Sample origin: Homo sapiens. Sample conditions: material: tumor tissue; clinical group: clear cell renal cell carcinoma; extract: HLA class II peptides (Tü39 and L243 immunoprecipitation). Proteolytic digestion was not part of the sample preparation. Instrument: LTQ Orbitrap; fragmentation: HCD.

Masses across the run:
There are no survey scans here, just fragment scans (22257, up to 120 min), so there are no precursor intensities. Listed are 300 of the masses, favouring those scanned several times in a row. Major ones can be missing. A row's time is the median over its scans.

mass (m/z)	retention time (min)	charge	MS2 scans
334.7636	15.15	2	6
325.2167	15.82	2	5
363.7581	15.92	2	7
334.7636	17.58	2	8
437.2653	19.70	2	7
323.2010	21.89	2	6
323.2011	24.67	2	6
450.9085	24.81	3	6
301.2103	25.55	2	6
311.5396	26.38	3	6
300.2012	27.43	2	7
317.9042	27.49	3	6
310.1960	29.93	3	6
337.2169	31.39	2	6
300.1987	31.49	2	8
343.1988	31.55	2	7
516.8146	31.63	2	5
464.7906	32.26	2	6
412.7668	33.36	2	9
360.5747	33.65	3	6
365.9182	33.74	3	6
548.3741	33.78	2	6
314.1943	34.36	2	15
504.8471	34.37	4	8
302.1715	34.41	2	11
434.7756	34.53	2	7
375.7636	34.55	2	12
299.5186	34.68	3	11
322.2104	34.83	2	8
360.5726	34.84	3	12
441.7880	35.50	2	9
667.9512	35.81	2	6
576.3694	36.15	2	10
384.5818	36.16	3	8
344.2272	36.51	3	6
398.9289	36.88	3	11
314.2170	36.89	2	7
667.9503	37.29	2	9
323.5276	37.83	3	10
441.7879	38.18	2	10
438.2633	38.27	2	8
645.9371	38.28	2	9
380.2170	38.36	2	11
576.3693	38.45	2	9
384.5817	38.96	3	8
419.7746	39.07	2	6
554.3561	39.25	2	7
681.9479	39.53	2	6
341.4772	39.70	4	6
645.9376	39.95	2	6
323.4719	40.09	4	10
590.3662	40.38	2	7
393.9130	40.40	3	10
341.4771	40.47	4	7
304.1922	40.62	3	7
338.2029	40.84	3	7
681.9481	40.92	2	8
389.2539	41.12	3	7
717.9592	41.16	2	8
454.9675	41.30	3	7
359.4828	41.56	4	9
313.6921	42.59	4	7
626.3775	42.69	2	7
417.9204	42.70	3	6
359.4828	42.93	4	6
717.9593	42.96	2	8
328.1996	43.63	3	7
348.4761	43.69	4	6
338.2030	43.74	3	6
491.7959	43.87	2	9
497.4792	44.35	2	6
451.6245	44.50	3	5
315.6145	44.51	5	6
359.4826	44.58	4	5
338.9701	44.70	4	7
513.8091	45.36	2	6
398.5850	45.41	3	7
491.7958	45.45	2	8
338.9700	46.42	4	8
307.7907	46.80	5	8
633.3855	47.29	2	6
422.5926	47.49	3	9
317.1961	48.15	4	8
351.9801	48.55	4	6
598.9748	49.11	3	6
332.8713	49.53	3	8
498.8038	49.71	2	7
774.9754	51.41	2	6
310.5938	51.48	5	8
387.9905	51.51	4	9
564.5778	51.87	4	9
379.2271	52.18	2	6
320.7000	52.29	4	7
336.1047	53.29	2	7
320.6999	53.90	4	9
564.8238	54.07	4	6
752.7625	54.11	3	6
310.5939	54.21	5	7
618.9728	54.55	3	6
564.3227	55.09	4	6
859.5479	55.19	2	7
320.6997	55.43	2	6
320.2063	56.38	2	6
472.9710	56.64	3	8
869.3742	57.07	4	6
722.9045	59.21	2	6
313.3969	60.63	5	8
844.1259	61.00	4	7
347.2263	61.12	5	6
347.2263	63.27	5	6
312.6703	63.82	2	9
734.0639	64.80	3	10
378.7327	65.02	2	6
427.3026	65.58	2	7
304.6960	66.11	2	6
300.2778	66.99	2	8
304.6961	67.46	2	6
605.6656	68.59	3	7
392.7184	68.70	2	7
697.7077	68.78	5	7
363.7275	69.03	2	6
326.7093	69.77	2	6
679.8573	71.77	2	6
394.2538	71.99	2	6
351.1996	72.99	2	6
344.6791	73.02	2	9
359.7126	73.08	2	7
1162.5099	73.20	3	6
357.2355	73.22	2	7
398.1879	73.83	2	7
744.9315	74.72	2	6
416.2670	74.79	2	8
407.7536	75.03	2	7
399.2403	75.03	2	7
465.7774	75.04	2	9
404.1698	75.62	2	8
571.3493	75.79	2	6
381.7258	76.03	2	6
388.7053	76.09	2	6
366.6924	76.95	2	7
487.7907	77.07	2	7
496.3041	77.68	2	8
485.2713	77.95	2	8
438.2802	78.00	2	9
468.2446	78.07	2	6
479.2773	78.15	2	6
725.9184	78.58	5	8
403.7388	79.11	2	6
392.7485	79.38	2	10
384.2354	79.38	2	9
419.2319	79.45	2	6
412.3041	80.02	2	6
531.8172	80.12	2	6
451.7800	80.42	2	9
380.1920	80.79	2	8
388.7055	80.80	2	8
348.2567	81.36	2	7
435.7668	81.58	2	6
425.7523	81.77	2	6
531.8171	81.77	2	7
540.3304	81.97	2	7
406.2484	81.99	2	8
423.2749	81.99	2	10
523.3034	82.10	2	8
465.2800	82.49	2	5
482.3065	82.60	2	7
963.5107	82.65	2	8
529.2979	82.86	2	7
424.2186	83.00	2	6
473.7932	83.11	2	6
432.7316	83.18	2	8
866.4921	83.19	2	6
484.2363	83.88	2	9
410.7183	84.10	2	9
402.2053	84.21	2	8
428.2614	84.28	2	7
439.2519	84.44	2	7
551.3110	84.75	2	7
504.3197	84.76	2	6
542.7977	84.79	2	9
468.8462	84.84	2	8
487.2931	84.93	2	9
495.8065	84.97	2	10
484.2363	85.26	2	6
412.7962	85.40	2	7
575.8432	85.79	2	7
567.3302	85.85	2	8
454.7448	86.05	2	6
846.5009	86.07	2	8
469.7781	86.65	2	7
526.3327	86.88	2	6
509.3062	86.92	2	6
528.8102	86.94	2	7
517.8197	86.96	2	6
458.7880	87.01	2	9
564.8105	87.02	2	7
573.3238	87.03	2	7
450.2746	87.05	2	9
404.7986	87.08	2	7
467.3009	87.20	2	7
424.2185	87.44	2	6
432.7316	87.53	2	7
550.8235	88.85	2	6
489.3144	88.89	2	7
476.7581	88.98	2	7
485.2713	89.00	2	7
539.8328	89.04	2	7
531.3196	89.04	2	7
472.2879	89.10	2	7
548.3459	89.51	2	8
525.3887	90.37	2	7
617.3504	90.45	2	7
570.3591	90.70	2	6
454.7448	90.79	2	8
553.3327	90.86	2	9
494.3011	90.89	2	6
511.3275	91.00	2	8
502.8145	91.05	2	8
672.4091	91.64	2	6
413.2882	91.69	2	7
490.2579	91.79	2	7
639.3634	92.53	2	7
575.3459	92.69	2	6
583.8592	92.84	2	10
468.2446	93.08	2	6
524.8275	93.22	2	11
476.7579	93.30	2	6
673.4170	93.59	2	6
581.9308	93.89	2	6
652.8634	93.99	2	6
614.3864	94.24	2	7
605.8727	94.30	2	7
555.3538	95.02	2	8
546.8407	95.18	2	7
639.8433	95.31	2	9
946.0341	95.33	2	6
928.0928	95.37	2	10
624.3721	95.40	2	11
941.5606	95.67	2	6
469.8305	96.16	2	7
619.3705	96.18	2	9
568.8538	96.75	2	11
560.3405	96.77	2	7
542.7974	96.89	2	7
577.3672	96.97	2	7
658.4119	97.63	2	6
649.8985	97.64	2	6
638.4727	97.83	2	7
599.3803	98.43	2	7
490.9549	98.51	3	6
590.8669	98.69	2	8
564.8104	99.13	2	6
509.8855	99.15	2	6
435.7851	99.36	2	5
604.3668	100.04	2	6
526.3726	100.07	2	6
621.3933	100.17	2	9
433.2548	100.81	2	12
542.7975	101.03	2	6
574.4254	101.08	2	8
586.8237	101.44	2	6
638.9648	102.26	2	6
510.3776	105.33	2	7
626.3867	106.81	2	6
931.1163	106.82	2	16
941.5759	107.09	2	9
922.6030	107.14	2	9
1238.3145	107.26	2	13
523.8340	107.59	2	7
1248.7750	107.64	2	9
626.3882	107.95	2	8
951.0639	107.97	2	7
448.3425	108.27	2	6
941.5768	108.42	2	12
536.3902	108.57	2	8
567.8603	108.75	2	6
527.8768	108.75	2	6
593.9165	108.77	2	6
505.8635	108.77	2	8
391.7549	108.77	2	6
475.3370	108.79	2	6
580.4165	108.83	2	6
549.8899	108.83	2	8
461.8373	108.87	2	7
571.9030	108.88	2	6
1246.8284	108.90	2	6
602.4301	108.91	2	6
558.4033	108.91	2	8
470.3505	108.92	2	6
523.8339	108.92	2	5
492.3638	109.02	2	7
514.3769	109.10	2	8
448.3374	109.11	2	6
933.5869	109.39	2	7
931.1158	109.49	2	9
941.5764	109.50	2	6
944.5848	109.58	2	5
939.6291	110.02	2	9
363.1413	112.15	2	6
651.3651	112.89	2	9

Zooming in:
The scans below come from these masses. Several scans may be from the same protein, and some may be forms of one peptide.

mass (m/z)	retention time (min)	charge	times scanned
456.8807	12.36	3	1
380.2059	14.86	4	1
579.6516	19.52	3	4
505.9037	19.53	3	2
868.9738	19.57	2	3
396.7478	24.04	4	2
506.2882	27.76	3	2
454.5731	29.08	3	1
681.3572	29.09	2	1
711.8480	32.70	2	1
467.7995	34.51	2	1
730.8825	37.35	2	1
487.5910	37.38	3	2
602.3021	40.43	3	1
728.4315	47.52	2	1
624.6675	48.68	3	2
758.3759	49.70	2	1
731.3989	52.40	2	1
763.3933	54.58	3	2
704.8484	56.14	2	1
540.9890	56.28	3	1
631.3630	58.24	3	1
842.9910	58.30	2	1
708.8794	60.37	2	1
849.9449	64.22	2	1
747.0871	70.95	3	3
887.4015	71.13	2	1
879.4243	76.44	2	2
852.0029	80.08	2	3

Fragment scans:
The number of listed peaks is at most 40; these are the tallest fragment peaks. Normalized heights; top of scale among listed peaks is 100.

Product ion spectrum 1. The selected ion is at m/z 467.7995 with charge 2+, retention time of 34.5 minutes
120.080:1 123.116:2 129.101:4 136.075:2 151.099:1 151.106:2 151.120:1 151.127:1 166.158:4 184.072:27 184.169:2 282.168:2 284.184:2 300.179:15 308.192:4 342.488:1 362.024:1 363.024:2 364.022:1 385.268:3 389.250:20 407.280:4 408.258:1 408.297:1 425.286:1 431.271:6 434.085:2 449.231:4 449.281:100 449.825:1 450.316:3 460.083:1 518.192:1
Identified fragments: none made
Potential peptides: no confident match

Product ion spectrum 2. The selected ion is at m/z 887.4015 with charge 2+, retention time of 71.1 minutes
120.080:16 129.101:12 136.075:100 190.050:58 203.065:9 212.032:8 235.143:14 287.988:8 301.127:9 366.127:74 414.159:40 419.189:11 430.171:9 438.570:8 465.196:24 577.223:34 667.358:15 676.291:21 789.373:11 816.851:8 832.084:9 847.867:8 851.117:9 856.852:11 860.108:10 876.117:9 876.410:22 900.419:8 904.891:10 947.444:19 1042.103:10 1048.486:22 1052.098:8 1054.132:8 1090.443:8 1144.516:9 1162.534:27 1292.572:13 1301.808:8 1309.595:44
Identified fragments: {"136.075": "Imm-Y", "366.127": "b3", "1309.595": "y11", "414.159": "y3", "577.223": "y4", "1162.534": "y10", "465.196": "b4", "876.410": "y7", "1048.486": "y9", "676.291": "y5", "947.444": "y8", "120.080": "Imm-F", "1292.572": "y11-NH3", "789.373": "y6", "301.127": "int. YH", "1144.516": "y10-H2O", "203.065": "b2", "430.171": "int. YHE"}
Potential peptides:
- SDYVFNTASLVYHEE | firm, 99%

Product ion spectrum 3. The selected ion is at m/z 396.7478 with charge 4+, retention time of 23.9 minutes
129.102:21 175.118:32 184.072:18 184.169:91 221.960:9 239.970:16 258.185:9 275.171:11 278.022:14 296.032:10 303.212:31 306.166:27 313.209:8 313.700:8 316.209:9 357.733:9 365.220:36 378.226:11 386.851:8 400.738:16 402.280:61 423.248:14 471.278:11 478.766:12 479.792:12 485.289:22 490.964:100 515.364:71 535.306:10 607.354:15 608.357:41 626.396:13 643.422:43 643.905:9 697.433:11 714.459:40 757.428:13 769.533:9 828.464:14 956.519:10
Identified fragments: {"490.964": "y13^3", "515.364": "y4", "402.280": "y3", "643.422": "y5", "714.459": "y6", "175.118": "y1", "303.212": "y2", "626.396": "y5-NH3", "471.278": "b9^2", "697.433": "y6-NH3", "535.306": "b10^2", "357.733": "y6^2", "258.185": "y4^2", "313.700": "y5-NH3^2"}
Potential peptides:
- IGQKRSTVAQLVKR | firm, 99%

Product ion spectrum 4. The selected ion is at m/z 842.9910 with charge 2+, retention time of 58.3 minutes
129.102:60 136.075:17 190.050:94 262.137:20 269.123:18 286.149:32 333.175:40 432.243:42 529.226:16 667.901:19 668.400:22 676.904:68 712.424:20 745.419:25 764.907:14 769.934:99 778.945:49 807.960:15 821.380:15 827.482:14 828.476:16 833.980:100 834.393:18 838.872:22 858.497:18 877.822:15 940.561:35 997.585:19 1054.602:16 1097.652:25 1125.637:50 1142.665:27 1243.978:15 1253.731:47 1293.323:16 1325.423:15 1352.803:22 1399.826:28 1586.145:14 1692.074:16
Identified fragments: {"833.980": "precursor-H2O^2", "769.934": "b15^2", "676.904": "b13^2", "129.102": "y1-H2O", "1125.637": "b11", "1253.731": "b12", "432.243": "y4", "333.175": "y3", "940.561": "b8", "286.149": "b2", "1399.826": "y14", "1097.652": "a11", "745.419": "y8", "1352.803": "b13", "668.400": "b13-NH3^2", "712.424": "b14^2", "262.137": "y2", "997.585": "b9", "667.901": "b13-H2O^2", "858.497": "y9", "269.123": "b2-NH3", "1054.602": "b10", "827.482": "b7"}
Potential peptides:
- ERPFLAILGGAKVADK | firm, 98%

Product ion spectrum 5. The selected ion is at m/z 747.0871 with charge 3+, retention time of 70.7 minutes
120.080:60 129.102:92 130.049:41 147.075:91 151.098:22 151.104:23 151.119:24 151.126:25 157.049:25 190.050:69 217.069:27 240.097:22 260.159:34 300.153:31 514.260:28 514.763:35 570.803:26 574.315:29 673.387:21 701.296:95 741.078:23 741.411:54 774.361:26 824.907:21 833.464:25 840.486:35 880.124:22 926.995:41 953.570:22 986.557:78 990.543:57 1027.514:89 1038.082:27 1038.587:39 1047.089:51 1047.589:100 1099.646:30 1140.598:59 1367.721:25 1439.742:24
Identified fragments: {"1047.589": "b20^2+i", "147.075": "y1", "1027.514": "b9", "986.557": "y10", "120.080": "Imm-F", "1140.598": "b10", "990.543": "b19^2", "741.411": "precursor-NH3^3", "1047.089": "b20^2", "130.049": "y1-NH3", "1038.587": "b20-H2O^2+i", "514.763": "b9^2+i", "260.159": "y2", "1099.646": "y11", "574.315": "y5", "514.260": "b9^2", "1038.082": "b20-H2O^2", "570.803": "b10^2", "833.464": "b16^2", "1367.721": "b13", "741.078": "precursor-H2O^3", "673.387": "y6"}
Potential peptides:
- ESPERPFLAILGGAKVADKIQ | good, 90%

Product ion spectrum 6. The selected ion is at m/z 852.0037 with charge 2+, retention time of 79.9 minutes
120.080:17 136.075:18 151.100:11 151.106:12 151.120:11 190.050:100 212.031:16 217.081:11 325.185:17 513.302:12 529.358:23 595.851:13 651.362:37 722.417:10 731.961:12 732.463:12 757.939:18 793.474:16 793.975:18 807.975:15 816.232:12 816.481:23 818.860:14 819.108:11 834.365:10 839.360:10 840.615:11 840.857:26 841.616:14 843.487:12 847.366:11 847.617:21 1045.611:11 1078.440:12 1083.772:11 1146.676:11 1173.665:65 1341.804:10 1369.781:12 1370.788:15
Identified fragments: {"1173.665": "b10-NH3", "757.939": "b13^2", "325.185": "int. QPV", "1370.788": "b12-NH3+i", "595.851": "b10^2", "732.463": "y13^2+i", "731.961": "y13^2", "843.487": "precursor-NH3^2", "513.302": "y5", "1369.781": "b12-NH3", "1045.611": "b9-NH3", "722.417": "b6"}
Potential peptides:
- [-17.0265]-QELLRVLRAQPVQVA | good, 90%

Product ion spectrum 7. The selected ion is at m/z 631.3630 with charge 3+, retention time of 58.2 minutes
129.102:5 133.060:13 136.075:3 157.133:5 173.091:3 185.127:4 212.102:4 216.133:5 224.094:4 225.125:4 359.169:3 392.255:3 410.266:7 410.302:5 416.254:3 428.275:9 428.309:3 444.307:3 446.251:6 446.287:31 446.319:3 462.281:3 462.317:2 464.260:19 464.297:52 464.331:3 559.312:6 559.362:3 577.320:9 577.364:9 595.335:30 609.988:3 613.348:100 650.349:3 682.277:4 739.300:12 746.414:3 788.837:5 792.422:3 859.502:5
Identified fragments: {"613.348": "b11-NH3^2", "129.102": "b2^2", "859.502": "b7", "650.349": "y6", "792.422": "y8", "173.091": "y2", "136.075": "Imm-Y", "746.414": "b6"}
Potential peptides:
- KKEVFNILQAAYVSKPG | fair, 75%

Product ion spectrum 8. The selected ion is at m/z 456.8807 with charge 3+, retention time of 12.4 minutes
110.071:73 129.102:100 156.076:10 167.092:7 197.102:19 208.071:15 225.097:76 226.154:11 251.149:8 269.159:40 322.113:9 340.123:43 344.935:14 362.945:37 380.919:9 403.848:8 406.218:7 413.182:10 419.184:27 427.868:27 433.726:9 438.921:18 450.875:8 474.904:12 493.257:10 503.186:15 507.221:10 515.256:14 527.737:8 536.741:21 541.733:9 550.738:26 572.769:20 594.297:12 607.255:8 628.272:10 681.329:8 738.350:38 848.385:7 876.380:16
Identified fragments: {"225.097": "b2", "110.071": "Imm-H", "340.123": "b3", "269.159": "y2", "738.350": "y7", "427.868": "y11^3", "550.738": "b10^2", "572.769": "y10^2", "197.102": "a2", "876.380": "b8", "503.186": "b4", "515.256": "y9^2", "594.297": "y5", "413.182": "int. STSH", "541.733": "b10-H2O^2", "433.726": "y8^2", "322.113": "b3-H2O", "251.149": "y2-H2O", "450.875": "precursor-H2O^3", "681.329": "y6", "406.218": "y3", "848.385": "a8"}
Potential peptides:
- SHDYKGSTSHHL | firm, 99%

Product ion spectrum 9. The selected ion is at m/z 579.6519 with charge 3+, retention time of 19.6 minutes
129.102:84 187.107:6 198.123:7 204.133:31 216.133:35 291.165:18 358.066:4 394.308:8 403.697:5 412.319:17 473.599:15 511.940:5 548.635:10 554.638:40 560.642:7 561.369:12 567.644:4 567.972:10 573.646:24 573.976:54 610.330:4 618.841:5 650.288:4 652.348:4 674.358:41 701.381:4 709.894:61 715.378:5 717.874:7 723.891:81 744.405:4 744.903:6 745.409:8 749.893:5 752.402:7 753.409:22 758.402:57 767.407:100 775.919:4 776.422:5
Identified fragments: {"767.407": "b13^2", "723.891": "b12^2", "758.402": "b13-H2O^2", "573.976": "precursor-NH3^3", "674.358": "b11^2", "216.133": "int. SK", "204.133": "y2", "573.646": "precursor-H2O^3", "291.165": "y3", "198.123": "int. SK-H2O", "187.107": "y2-NH3", "403.697": "b6^2", "715.378": "b12-NH3^2", "650.288": "b5", "610.330": "b10^2"}
Potential peptides:
- SNRYERLKATQVSKG | good, 90%

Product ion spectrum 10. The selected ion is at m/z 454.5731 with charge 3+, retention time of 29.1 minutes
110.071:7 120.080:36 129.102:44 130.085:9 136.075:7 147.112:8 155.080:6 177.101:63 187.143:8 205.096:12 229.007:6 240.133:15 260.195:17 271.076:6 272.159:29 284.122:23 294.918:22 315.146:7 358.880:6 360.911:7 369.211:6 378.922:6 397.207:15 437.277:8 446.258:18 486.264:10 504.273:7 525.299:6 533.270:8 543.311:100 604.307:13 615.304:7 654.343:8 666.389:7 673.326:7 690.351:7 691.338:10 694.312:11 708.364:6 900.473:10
Identified fragments: {"543.311": "y5", "177.101": "a2", "129.102": "y1-H2O", "120.080": "Imm-F", "272.159": "y5^2", "284.122": "int. PGE", "446.258": "y4", "260.195": "y2", "397.207": "int. PGEL", "604.307": "b6", "205.096": "b2", "691.338": "b7", "900.473": "y9", "130.085": "y1-NH3", "147.112": "y1", "654.343": "y6-NH3", "533.270": "b5", "673.326": "b7-H2O", "525.299": "y5-H2O", "155.080": "int. PG"}
Potential peptides:
- GFEKAASQPGELK | firm, 99%

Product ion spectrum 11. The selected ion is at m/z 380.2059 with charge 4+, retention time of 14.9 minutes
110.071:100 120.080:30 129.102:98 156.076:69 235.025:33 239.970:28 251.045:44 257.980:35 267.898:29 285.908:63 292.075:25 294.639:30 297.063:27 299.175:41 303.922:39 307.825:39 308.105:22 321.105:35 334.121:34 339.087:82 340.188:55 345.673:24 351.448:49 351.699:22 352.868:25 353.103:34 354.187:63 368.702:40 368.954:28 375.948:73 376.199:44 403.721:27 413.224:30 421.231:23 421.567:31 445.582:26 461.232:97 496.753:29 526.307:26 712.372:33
Identified fragments: {"110.071": "Imm-H", "461.232": "b8^2", "375.948": "precursor-NH3^4", "156.076": "y1", "354.187": "b6^2", "351.448": "y12^4", "376.199": "precursor-NH3^4+i", "299.175": "y5^2", "307.825": "b8^3", "712.372": "y6", "421.567": "b11^3+i", "413.224": "y3", "496.753": "b9^2", "403.721": "b7^2", "526.307": "y4", "345.673": "b6-NH3^2", "421.231": "b11^3", "351.699": "y12^4+i"}
Potential peptides:
- DRARAHVDALRTH | firm, 99%

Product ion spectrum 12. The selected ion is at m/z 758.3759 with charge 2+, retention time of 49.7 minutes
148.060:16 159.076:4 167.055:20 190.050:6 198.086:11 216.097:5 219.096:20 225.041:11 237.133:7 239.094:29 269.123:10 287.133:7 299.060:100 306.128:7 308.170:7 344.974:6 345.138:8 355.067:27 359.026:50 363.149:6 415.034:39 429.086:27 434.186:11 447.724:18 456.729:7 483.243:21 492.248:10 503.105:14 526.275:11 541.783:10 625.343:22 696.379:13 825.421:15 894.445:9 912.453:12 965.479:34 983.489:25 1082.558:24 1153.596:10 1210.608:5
Identified fragments: {"965.479": "b10-H2O", "983.489": "b10", "1082.558": "b11", "625.343": "b6", "483.243": "b10-H2O^2", "219.096": "y2", "447.724": "b9-H2O^2", "148.060": "y1", "825.421": "b8", "696.379": "b7", "912.453": "b9", "526.275": "b5", "434.186": "y5", "198.086": "int. AGS-H2O", "1153.596": "b12", "541.783": "b11^2", "492.248": "b10^2", "894.445": "b9-H2O", "345.138": "y4-H2O", "237.133": "b2", "287.133": "int. AGSA", "456.729": "b9^2", "306.128": "y3", "308.170": "b3", "363.149": "y4", "216.097": "int. AGS", "1210.608": "b13", "159.076": "int. SA"}
Potential peptides:
- VHAAFVAESAVAGSAE | firm, 99%

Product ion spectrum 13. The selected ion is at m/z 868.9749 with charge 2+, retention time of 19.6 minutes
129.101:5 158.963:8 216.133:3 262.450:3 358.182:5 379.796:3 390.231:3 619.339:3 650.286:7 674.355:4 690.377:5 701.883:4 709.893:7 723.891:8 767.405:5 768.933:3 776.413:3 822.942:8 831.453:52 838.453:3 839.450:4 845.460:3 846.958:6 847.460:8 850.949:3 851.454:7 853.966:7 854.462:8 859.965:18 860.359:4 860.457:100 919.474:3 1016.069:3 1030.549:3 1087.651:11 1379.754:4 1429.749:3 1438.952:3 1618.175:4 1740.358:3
The same neutral mass as scan 9, at another charge and at about the same time. Recurring here: scan 9's b5, b11^2, b12^2 and b13^2.
Identified fragments: {"860.457": "precursor-NH3^2", "831.453": "b14^2", "859.965": "precursor-H2O^2", "1087.651": "y10", "822.942": "b14-NH3^2", "723.891": "b12^2", "650.286": "b5", "767.405": "b13^2", "358.182": "b3", "690.377": "y7", "1379.754": "y12", "674.355": "b11^2", "919.474": "b7", "1429.749": "b12-NH3", "390.231": "y4", "619.339": "y6", "1030.549": "b8-NH3", "216.133": "int. SK"}
Potential peptides:
- SNRYERLKATQVSKG | firm, 99%

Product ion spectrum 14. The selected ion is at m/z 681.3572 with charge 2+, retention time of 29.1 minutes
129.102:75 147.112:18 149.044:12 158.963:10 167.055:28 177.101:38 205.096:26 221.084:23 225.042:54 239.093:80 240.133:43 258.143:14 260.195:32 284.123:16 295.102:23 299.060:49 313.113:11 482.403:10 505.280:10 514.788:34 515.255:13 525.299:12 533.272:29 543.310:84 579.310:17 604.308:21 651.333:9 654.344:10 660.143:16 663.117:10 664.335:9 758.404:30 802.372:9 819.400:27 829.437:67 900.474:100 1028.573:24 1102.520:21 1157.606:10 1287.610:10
Same neutral mass as scan 10, at another charge and at about the same time. Recurring here: scan 10's b2, b5, b6, y1, y2, y5 and y9.
Identified fragments: {"900.474": "y9", "543.310": "y5", "129.102": "y1-H2O", "829.437": "y8", "240.133": "int. EK-H2O", "177.101": "a2", "514.788": "y10^2", "260.195": "y2", "758.404": "y7", "533.272": "b5", "819.400": "b8", "205.096": "b2", "1028.573": "y10", "604.308": "b6", "1102.520": "b11", "147.112": "y1", "579.310": "y11^2", "284.123": "int. PGE", "258.143": "int. EK", "515.255": "b5-H2O", "525.299": "y5-H2O", "654.344": "y6-NH3", "505.280": "a5", "1157.606": "y11", "802.372": "b8-NH3"}
Potential peptides:
- GFEKAASQPGELK | firm, 99%

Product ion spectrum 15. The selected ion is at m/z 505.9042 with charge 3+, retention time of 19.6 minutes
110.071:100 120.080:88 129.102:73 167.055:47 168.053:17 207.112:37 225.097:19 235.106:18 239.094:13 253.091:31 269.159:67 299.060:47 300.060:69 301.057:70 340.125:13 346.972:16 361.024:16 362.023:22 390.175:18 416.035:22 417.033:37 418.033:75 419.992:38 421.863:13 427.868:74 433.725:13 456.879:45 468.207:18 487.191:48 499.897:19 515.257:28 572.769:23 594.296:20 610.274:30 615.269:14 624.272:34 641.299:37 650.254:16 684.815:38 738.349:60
Against scan 8, the neutral mass is about 147.07 Da heavier. The peaks in common include scan 8's y2, y5, y7, y8^2, y9^2, y10^2 and y11^3. Shifted by that mass, divided by the ion's charge: that scan's b3 to 487.191 (b4 here), b4 to 650.254 (b5 here), b10^2 to 624.272 (b11^2 here).
Identified fragments: {"110.071": "Imm-H", "120.080": "Imm-F", "427.868": "y11^3", "269.159": "y2", "738.349": "y7", "487.191": "b4", "456.879": "y12^3", "684.815": "y12^2", "207.112": "a2", "641.299": "y11^2", "624.272": "b11^2", "253.091": "int. HD", "515.257": "y9^2", "572.769": "y10^2", "594.296": "y5", "499.897": "precursor-H2O^3", "225.097": "int. SH", "235.106": "b2", "650.254": "b5", "615.269": "b11-H2O^2", "433.725": "y8^2", "340.125": "int. SHD"}
Potential peptides:
- FSHDYKGSTSHHL | firm, 99%

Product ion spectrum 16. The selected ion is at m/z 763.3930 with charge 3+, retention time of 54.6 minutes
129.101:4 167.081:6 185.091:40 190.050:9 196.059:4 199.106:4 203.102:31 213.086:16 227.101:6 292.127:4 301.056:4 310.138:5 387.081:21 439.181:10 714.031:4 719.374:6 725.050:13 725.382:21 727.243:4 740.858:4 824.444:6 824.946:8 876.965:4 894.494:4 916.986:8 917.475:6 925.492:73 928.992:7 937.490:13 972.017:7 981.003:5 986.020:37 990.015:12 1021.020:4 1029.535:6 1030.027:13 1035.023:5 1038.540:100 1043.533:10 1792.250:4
Identified fragments: {"1038.540": "y20^2", "925.492": "y18^2", "185.091": "a2", "203.102": "y2", "725.382": "y21^3+i", "213.086": "b2", "725.050": "y21^3", "1030.027": "y20-NH3^2", "990.015": "y19^2", "1043.533": "b20^2", "439.181": "b4", "916.986": "y18-NH3^2", "917.475": "y18-NH3^2+i", "227.101": "int. PE", "981.003": "y19-H2O^2", "310.138": "b3", "1035.023": "b20-NH3^2", "199.106": "int. PE-CO", "876.965": "y17^2", "292.127": "b3-H2O"}
Potential peptides:
- DPPEPGSPRISSLRPQGLSNPS | tentative, 60%

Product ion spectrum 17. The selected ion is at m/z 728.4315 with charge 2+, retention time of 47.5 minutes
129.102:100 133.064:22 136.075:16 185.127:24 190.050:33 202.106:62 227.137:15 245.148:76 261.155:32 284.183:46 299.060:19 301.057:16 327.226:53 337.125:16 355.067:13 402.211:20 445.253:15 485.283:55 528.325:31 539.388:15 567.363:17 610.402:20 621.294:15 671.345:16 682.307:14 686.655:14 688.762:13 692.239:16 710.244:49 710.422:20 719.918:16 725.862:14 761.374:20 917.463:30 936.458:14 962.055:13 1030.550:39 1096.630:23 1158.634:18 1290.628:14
Identified fragments: {"1030.550": "y10", "261.155": "y2", "917.463": "y9", "185.127": "b2", "1096.630": "b11", "761.374": "y7", "1158.634": "y11", "719.918": "precursor-NH3^2", "539.388": "b5"}
Potential peptides:
- IALKLGVTANDVKN | firm, 99%

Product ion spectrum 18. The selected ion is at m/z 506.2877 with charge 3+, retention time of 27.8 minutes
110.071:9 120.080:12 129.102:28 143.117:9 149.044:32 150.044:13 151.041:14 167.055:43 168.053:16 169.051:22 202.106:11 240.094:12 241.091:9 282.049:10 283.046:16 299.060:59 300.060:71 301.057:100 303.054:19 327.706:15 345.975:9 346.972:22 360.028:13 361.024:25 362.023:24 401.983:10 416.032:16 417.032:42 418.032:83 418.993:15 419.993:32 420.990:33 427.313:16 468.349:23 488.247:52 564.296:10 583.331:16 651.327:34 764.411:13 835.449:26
Identified fragments: {"651.327": "y6", "129.102": "y1-H2O", "835.449": "y8", "583.331": "b5", "764.411": "y7", "120.080": "Imm-F", "564.296": "y5", "110.071": "Imm-H", "143.117": "a2"}
Potential peptides:
- VAKHFVALSTNTTK | good, 90%

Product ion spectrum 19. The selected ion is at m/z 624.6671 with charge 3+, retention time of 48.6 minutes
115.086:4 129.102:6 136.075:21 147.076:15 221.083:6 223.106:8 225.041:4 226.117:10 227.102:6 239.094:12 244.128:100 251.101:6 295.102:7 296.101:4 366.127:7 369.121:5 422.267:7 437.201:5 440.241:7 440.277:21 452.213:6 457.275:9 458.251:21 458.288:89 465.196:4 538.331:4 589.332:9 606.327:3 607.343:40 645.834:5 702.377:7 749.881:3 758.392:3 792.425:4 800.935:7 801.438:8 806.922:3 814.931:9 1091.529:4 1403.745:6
Identified fragments: {"244.128": "y2", "136.075": "Imm-Y", "147.076": "y1", "226.117": "y2-H2O", "814.931": "b15^2", "223.106": "a2", "366.127": "b3", "702.377": "b13^2", "251.101": "b2", "227.102": "y2-NH3", "452.213": "y4-NH3", "1403.745": "b13", "645.834": "b12^2", "437.201": "a4", "465.196": "b4", "1091.529": "b10"}
Potential peptides:
- YSDVEKLNAAKALPQPQ | firm, 99%

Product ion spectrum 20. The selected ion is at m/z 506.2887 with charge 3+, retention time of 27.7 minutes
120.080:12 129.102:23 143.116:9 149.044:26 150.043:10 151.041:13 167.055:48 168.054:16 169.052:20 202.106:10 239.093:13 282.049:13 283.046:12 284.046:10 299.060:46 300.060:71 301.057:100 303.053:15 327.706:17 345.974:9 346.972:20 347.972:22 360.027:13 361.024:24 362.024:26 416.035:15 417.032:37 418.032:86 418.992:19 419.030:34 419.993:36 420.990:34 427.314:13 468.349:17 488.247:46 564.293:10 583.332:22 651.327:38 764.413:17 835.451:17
Same precursor as scan 18 and at about the same time. Shared peaks include scan 18's b5, y5, y6, y7 and y8.
Identified fragments: {"651.327": "y6", "129.102": "y1-H2O", "583.332": "b5", "835.451": "y8", "764.413": "y7", "120.080": "Imm-F", "564.293": "y5", "143.116": "a2"}
Potential peptides:
- VAKHFVALSTNTTK | good, 90%

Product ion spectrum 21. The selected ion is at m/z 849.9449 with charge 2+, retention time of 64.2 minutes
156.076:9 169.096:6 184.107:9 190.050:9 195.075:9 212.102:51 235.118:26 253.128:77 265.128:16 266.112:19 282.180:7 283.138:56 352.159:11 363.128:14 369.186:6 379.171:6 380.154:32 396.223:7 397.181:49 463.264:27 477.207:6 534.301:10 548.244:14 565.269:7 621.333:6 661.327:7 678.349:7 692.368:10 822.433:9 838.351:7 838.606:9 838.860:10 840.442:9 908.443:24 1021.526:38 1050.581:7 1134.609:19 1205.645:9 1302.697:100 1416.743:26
Identified fragments: {"1302.697": "y13", "253.128": "y2", "283.138": "b3", "212.102": "b2", "397.181": "b4", "1021.526": "y10", "380.154": "b4-NH3", "463.264": "y4", "1416.743": "y14", "235.118": "y2-H2O", "908.443": "y9", "1134.609": "y11", "266.112": "b3-NH3", "265.128": "b3-H2O", "548.244": "b6-NH3", "692.368": "y7", "534.301": "y5", "156.076": "y1", "1205.645": "y12", "195.075": "b2-NH3", "184.107": "a2", "661.327": "b7-NH3", "396.223": "int. NPAI", "565.269": "b6", "678.349": "b7", "282.180": "int. PAI", "621.333": "y6", "477.207": "b5-NH3", "169.096": "int. PA", "369.186": "a4", "379.171": "b4-H2O"}
Potential peptides:
- NPANPAILSEASAPIPH | firm, 99%

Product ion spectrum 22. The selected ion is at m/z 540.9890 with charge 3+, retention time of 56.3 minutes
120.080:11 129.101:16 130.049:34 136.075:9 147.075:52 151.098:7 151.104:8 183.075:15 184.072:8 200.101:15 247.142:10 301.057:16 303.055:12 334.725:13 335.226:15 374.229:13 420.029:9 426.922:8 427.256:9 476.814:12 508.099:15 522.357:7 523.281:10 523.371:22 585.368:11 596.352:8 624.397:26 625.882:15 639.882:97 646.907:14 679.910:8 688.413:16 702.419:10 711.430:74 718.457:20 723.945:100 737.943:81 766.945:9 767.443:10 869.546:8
Identified fragments: {"639.882": "b11^2", "737.943": "b13^2", "147.075": "y1", "130.049": "y1-NH3", "688.413": "b12^2", "200.101": "b2", "183.075": "b2-NH3", "646.907": "y11^2", "702.419": "y12-H2O^2", "767.443": "y13-NH3^2+i", "766.945": "y13-NH3^2"}
Potential peptides:
- AQELLRVLRAQPVQ | good, 90%

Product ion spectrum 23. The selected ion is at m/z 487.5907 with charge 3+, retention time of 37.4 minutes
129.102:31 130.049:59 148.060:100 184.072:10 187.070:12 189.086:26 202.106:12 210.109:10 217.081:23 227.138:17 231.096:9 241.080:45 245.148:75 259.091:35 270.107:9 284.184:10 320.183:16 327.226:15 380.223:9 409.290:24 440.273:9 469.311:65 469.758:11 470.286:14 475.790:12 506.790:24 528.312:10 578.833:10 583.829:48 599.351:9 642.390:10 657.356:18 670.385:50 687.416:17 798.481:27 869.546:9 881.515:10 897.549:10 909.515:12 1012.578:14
Identified fragments: {"148.060": "y1", "130.049": "y1-H2O", "670.385": "b6", "583.829": "b11-H2O^2", "259.091": "y2-H2O", "798.481": "b7", "189.086": "a2", "506.790": "b9^2", "217.081": "b2", "657.356": "b12^2", "1012.578": "b9", "187.070": "int. DA", "897.549": "b8", "642.390": "a6", "440.273": "b8-H2O^2", "231.096": "int. TE", "599.351": "b5", "869.546": "a8"}
Potential peptides:
- SEIRLAKVDATEE | firm, 99%

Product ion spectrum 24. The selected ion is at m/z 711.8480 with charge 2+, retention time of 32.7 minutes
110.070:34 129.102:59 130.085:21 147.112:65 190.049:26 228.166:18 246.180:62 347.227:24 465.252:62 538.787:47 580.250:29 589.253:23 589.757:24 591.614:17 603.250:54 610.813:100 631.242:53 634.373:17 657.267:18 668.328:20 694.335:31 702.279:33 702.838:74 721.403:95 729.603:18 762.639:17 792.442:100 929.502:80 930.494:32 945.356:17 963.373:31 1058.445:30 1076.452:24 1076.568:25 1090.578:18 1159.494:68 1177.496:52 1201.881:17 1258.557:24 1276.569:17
Identified fragments: {"792.442": "y8", "610.813": "y12^2", "721.403": "y7", "929.502": "y9", "702.838": "precursor-H2O^2", "1159.494": "b12-H2O", "147.112": "y1", "246.180": "y2", "465.252": "y9^2", "129.102": "y1-H2O", "603.250": "a6", "631.242": "b6", "1177.496": "b12", "538.787": "y10^2", "110.070": "Imm-H", "702.279": "b7", "930.494": "y9+i", "963.373": "b10", "1058.445": "b11-H2O", "580.250": "b12-H2O^2", "1076.568": "y10", "1258.557": "b13-H2O", "1076.452": "b11", "589.757": "b12^2+i", "347.227": "y3", "589.253": "b12^2", "130.085": "y1-NH3", "668.328": "y13^2", "228.166": "y2-H2O", "634.373": "y6", "945.356": "b10-H2O", "1276.569": "b13"}
Potential peptides:
- SDGSFHASSSLTVK | firm, 99%

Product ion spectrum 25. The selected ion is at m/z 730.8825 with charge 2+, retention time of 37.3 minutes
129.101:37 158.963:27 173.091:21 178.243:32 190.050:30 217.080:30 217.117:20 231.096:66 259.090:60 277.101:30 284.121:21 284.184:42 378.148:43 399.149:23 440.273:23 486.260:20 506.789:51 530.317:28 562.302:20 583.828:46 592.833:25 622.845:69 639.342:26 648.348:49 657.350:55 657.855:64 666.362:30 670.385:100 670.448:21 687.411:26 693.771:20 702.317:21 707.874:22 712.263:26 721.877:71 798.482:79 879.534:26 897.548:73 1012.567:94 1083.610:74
The same neutral mass as scan 23, in a different charge state and at about the same time. Recurring here: that scan's b2, b6, b7, b8, b9, b9^2 and b12^2.
Identified fragments: {"670.385": "b6", "1012.567": "b9", "798.482": "b7", "1083.610": "b10", "897.548": "b8", "721.877": "precursor-H2O^2", "622.845": "y11^2", "231.096": "int. TE", "657.855": "b12^2+i", "259.090": "y2-H2O", "657.350": "b12^2", "506.789": "b9^2", "648.348": "b12-H2O^2", "583.828": "b11-H2O^2", "378.148": "y3", "277.101": "y2", "217.080": "b2", "879.534": "b8-H2O", "592.833": "b11^2", "440.273": "b8-H2O^2", "173.091": "int. AT", "486.260": "b4"}
Potential peptides:
- SEIRLAKVDATEE | firm, 99%

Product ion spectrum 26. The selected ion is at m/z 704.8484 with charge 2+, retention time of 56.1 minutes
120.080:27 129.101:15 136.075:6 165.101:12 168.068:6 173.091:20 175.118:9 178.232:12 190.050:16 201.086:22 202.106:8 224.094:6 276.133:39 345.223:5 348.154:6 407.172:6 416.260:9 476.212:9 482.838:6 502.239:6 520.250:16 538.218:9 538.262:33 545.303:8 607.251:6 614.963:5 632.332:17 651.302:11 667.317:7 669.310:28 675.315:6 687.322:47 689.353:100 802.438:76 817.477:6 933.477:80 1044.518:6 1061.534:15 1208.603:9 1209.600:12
Identified fragments: {"689.353": "y7", "933.477": "y9", "802.438": "y8", "276.133": "int. FQ", "120.080": "Imm-F", "201.086": "b2", "173.091": "a2", "632.332": "y6", "520.250": "int. FQML", "1061.534": "y10", "1209.600": "y11+i", "1208.603": "y11", "476.212": "b4", "416.260": "y4", "175.118": "y1", "545.303": "y5", "407.172": "int. FQM", "348.154": "b3", "607.251": "b5", "345.223": "y3"}
Potential peptides:
- AEFQMLGSEAAVR | firm, 99%

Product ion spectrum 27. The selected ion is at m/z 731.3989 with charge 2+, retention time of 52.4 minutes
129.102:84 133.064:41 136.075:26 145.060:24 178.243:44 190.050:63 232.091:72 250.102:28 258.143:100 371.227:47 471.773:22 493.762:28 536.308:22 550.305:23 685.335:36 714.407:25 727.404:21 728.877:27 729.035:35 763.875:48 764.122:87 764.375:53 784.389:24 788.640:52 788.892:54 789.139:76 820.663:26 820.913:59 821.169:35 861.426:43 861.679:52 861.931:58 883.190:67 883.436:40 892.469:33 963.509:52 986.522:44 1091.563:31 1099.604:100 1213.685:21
Identified fragments: {"1099.604": "b11", "258.143": "b3", "232.091": "y3-H2O", "963.509": "y10", "371.227": "b4", "986.522": "b10", "892.469": "y9", "1091.563": "y11", "250.102": "y3", "493.762": "b10^2", "145.060": "b2", "550.305": "b11^2"}
Potential peptides:
- SGLLQASKSNLISGS | firm, 99%

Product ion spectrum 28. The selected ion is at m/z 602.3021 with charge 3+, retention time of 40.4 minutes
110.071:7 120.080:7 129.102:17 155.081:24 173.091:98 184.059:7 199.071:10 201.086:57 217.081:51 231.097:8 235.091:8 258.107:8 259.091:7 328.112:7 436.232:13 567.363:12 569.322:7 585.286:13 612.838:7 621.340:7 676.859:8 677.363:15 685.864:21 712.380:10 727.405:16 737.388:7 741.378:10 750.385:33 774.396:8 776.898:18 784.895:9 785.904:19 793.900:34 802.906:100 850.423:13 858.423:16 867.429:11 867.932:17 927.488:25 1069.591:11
Identified fragments: {"802.906": "y15^2", "173.091": "a2", "201.086": "b2", "217.081": "y2-H2O", "793.900": "y15-H2O^2", "927.488": "b9", "785.904": "b15^2", "776.898": "b15-H2O^2", "867.932": "y16^2+i", "858.423": "y16-H2O^2", "850.423": "b16^2", "867.429": "y16^2", "712.380": "b14-H2O^2", "258.107": "b3", "231.097": "int. TE", "235.091": "y2", "774.396": "y14^2", "259.091": "int. EE"}
Potential peptides:
- AEGSEIRLAKVDATEES | good, 90%

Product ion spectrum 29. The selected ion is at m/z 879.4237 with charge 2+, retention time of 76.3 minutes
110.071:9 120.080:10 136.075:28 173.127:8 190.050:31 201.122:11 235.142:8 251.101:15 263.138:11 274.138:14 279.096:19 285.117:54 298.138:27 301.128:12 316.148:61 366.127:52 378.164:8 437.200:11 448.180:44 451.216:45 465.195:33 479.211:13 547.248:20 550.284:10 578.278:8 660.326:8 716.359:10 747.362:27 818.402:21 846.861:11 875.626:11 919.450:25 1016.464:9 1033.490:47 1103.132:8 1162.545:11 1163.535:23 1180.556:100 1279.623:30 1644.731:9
Identified fragments: {"1180.556": "y10", "316.148": "b3", "285.117": "y2", "366.127": "int. SDY", "1033.490": "y9", "451.216": "a4", "448.180": "y3", "465.195": "int. SDYV", "1279.623": "y11", "136.075": "Imm-Y", "298.138": "b3-H2O", "747.362": "y6", "919.450": "y8", "1163.535": "y10-NH3", "818.402": "y7", "547.248": "y4", "279.096": "int. DY", "251.101": "int. DY-CO", "479.211": "b4", "301.128": "int. YH", "1162.545": "y10-H2O", "201.122": "b2", "263.138": "int. YV", "550.284": "a5", "120.080": "Imm-F", "110.071": "Imm-H", "1016.464": "y9-NH3", "1644.731": "y14", "378.164": "int. DYV", "173.127": "a2", "578.278": "b5", "660.326": "y5", "235.142": "int. YV-CO"}
Potential peptides:
- ISDYVFNTASLVYHE | firm, 99%

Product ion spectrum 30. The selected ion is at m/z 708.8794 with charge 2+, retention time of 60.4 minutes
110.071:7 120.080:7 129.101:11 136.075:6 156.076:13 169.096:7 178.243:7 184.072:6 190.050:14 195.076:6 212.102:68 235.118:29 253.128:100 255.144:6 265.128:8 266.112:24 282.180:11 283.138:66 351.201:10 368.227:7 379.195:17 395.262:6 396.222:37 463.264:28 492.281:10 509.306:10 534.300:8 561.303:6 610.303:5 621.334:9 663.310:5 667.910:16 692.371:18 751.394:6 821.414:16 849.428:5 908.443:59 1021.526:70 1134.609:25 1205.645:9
Against scan 21, this peptide measures about 282.13 Da lighter. The peaks in common include scan 21's y4, y5, y6, y7, y9, y10, y11 and y12. Moved by the same mass: that scan's b7 to 396.222 (b4 here).
Identified fragments: {"253.128": "y2", "1021.526": "y10", "212.102": "b2", "283.138": "b3", "908.443": "y9", "396.222": "b4", "235.118": "y2-H2O", "463.264": "y4", "1134.609": "y11", "266.112": "b3-NH3", "692.371": "y7", "379.195": "b4-NH3", "821.414": "y8", "156.076": "y1", "282.180": "int. PAI", "509.306": "b5", "492.281": "b5-NH3", "621.334": "y6", "1205.645": "y12", "534.300": "y5", "265.128": "b3-H2O", "110.071": "Imm-H", "169.096": "int. PA", "368.227": "a4", "255.144": "a3", "195.076": "b2-NH3", "395.262": "int. PAIL"}
Potential peptides:
- NPAILSEASAPIPH | firm, 99%

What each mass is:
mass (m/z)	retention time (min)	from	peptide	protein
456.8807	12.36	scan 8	SHDYKGSTSHHL	APOB
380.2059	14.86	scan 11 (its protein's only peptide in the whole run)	DRARAHVDALRTH	APOA1 (rests on one peptide)
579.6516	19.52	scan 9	SNRYERLKATQVSKG	GSN
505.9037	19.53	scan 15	FSHDYKGSTSHHL	APOB
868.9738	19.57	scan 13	SNRYERLKATQVSKG	GSN
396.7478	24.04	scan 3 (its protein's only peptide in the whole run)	IGQKRSTVAQLVKR	ATP5F1A (rests on one peptide)
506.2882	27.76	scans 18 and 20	VAKHFVALSTNTTK	GPI
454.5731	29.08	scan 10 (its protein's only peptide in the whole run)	GFEKAASQPGELK	CPE (rests on one peptide)
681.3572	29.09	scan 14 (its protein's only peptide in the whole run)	GFEKAASQPGELK	CPE (rests on one peptide)
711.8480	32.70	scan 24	SDGSFHASSSLTVK	FCGRT
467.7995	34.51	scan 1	unknown	-
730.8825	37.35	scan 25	SEIRLAKVDATEE	P4HB
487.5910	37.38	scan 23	SEIRLAKVDATEE	P4HB
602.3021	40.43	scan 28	AEGSEIRLAKVDATEES	P4HB
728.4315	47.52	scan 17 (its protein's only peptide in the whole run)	IALKLGVTANDVKN	MDH1 (rests on one peptide)
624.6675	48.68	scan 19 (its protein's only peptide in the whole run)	YSDVEKLNAAKALPQPQ	HPX (rests on one peptide)
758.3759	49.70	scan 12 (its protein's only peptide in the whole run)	VHAAFVAESAVAGSAE	UQCRC2 (rests on one peptide)
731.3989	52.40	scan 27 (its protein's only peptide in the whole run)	SGLLQASKSNLISGS	PCYOX1 (rests on one peptide)
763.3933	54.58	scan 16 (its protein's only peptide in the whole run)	DPPEPGSPRISSLRPQGLSNPS (uncertain)	CSF1, if the peptide is right (rests on one peptide)
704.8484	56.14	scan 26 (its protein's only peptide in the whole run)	AEFQMLGSEAAVR	ADAM8 (rests on one peptide)
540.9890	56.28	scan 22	AQELLRVLRAQPVQ	GSN
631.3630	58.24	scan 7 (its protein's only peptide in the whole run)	KKEVFNILQAAYVSKPG (uncertain)	MET, if the peptide is right (rests on one peptide)
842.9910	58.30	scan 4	ERPFLAILGGAKVADK	PGK1
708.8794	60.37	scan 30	NPAILSEASAPIPH	SDCBP
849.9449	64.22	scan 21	NPANPAILSEASAPIPH	SDCBP
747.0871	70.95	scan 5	ESPERPFLAILGGAKVADKIQ	PGK1
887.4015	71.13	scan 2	SDYVFNTASLVYHEE	LBP
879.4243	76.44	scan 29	ISDYVFNTASLVYHE	LBP
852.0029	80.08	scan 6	[-17.0265]-QELLRVLRAQPVQVA	GSN

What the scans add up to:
- Scans 2 and 29: 2 peptides of Lipopolysaccharide-binding protein (LBP, P18428). These scans cover residues 281-296 of its 481 residues.
- Scans 4 and 5: 2 peptides of Phosphoglycerate kinase 1 (PGK1, P00558). These scans cover residues 202-222 of its 417 residues.
- Scans 6, 9, 13 and 22: 3 peptides of Gelsolin (GSN, P06396). These scans cover residues 232-246 and 618-633 of its 782 residues.
- Scans 8 and 15: 2 peptides of Apolipoprotein B-100 (APOB, P04114). These scans cover residues 1942-1954 of its 4563 residues.
- Scans 21 and 30: 2 peptides of Syntenin-1 (SDCBP, O00560). These scans cover residues 25-41 of its 298 residues.
- Scans 23, 25 and 28: 2 peptides of Protein disulfide-isomerase (P4HB, P07237). These scans cover residues 72-88 of its 508 residues.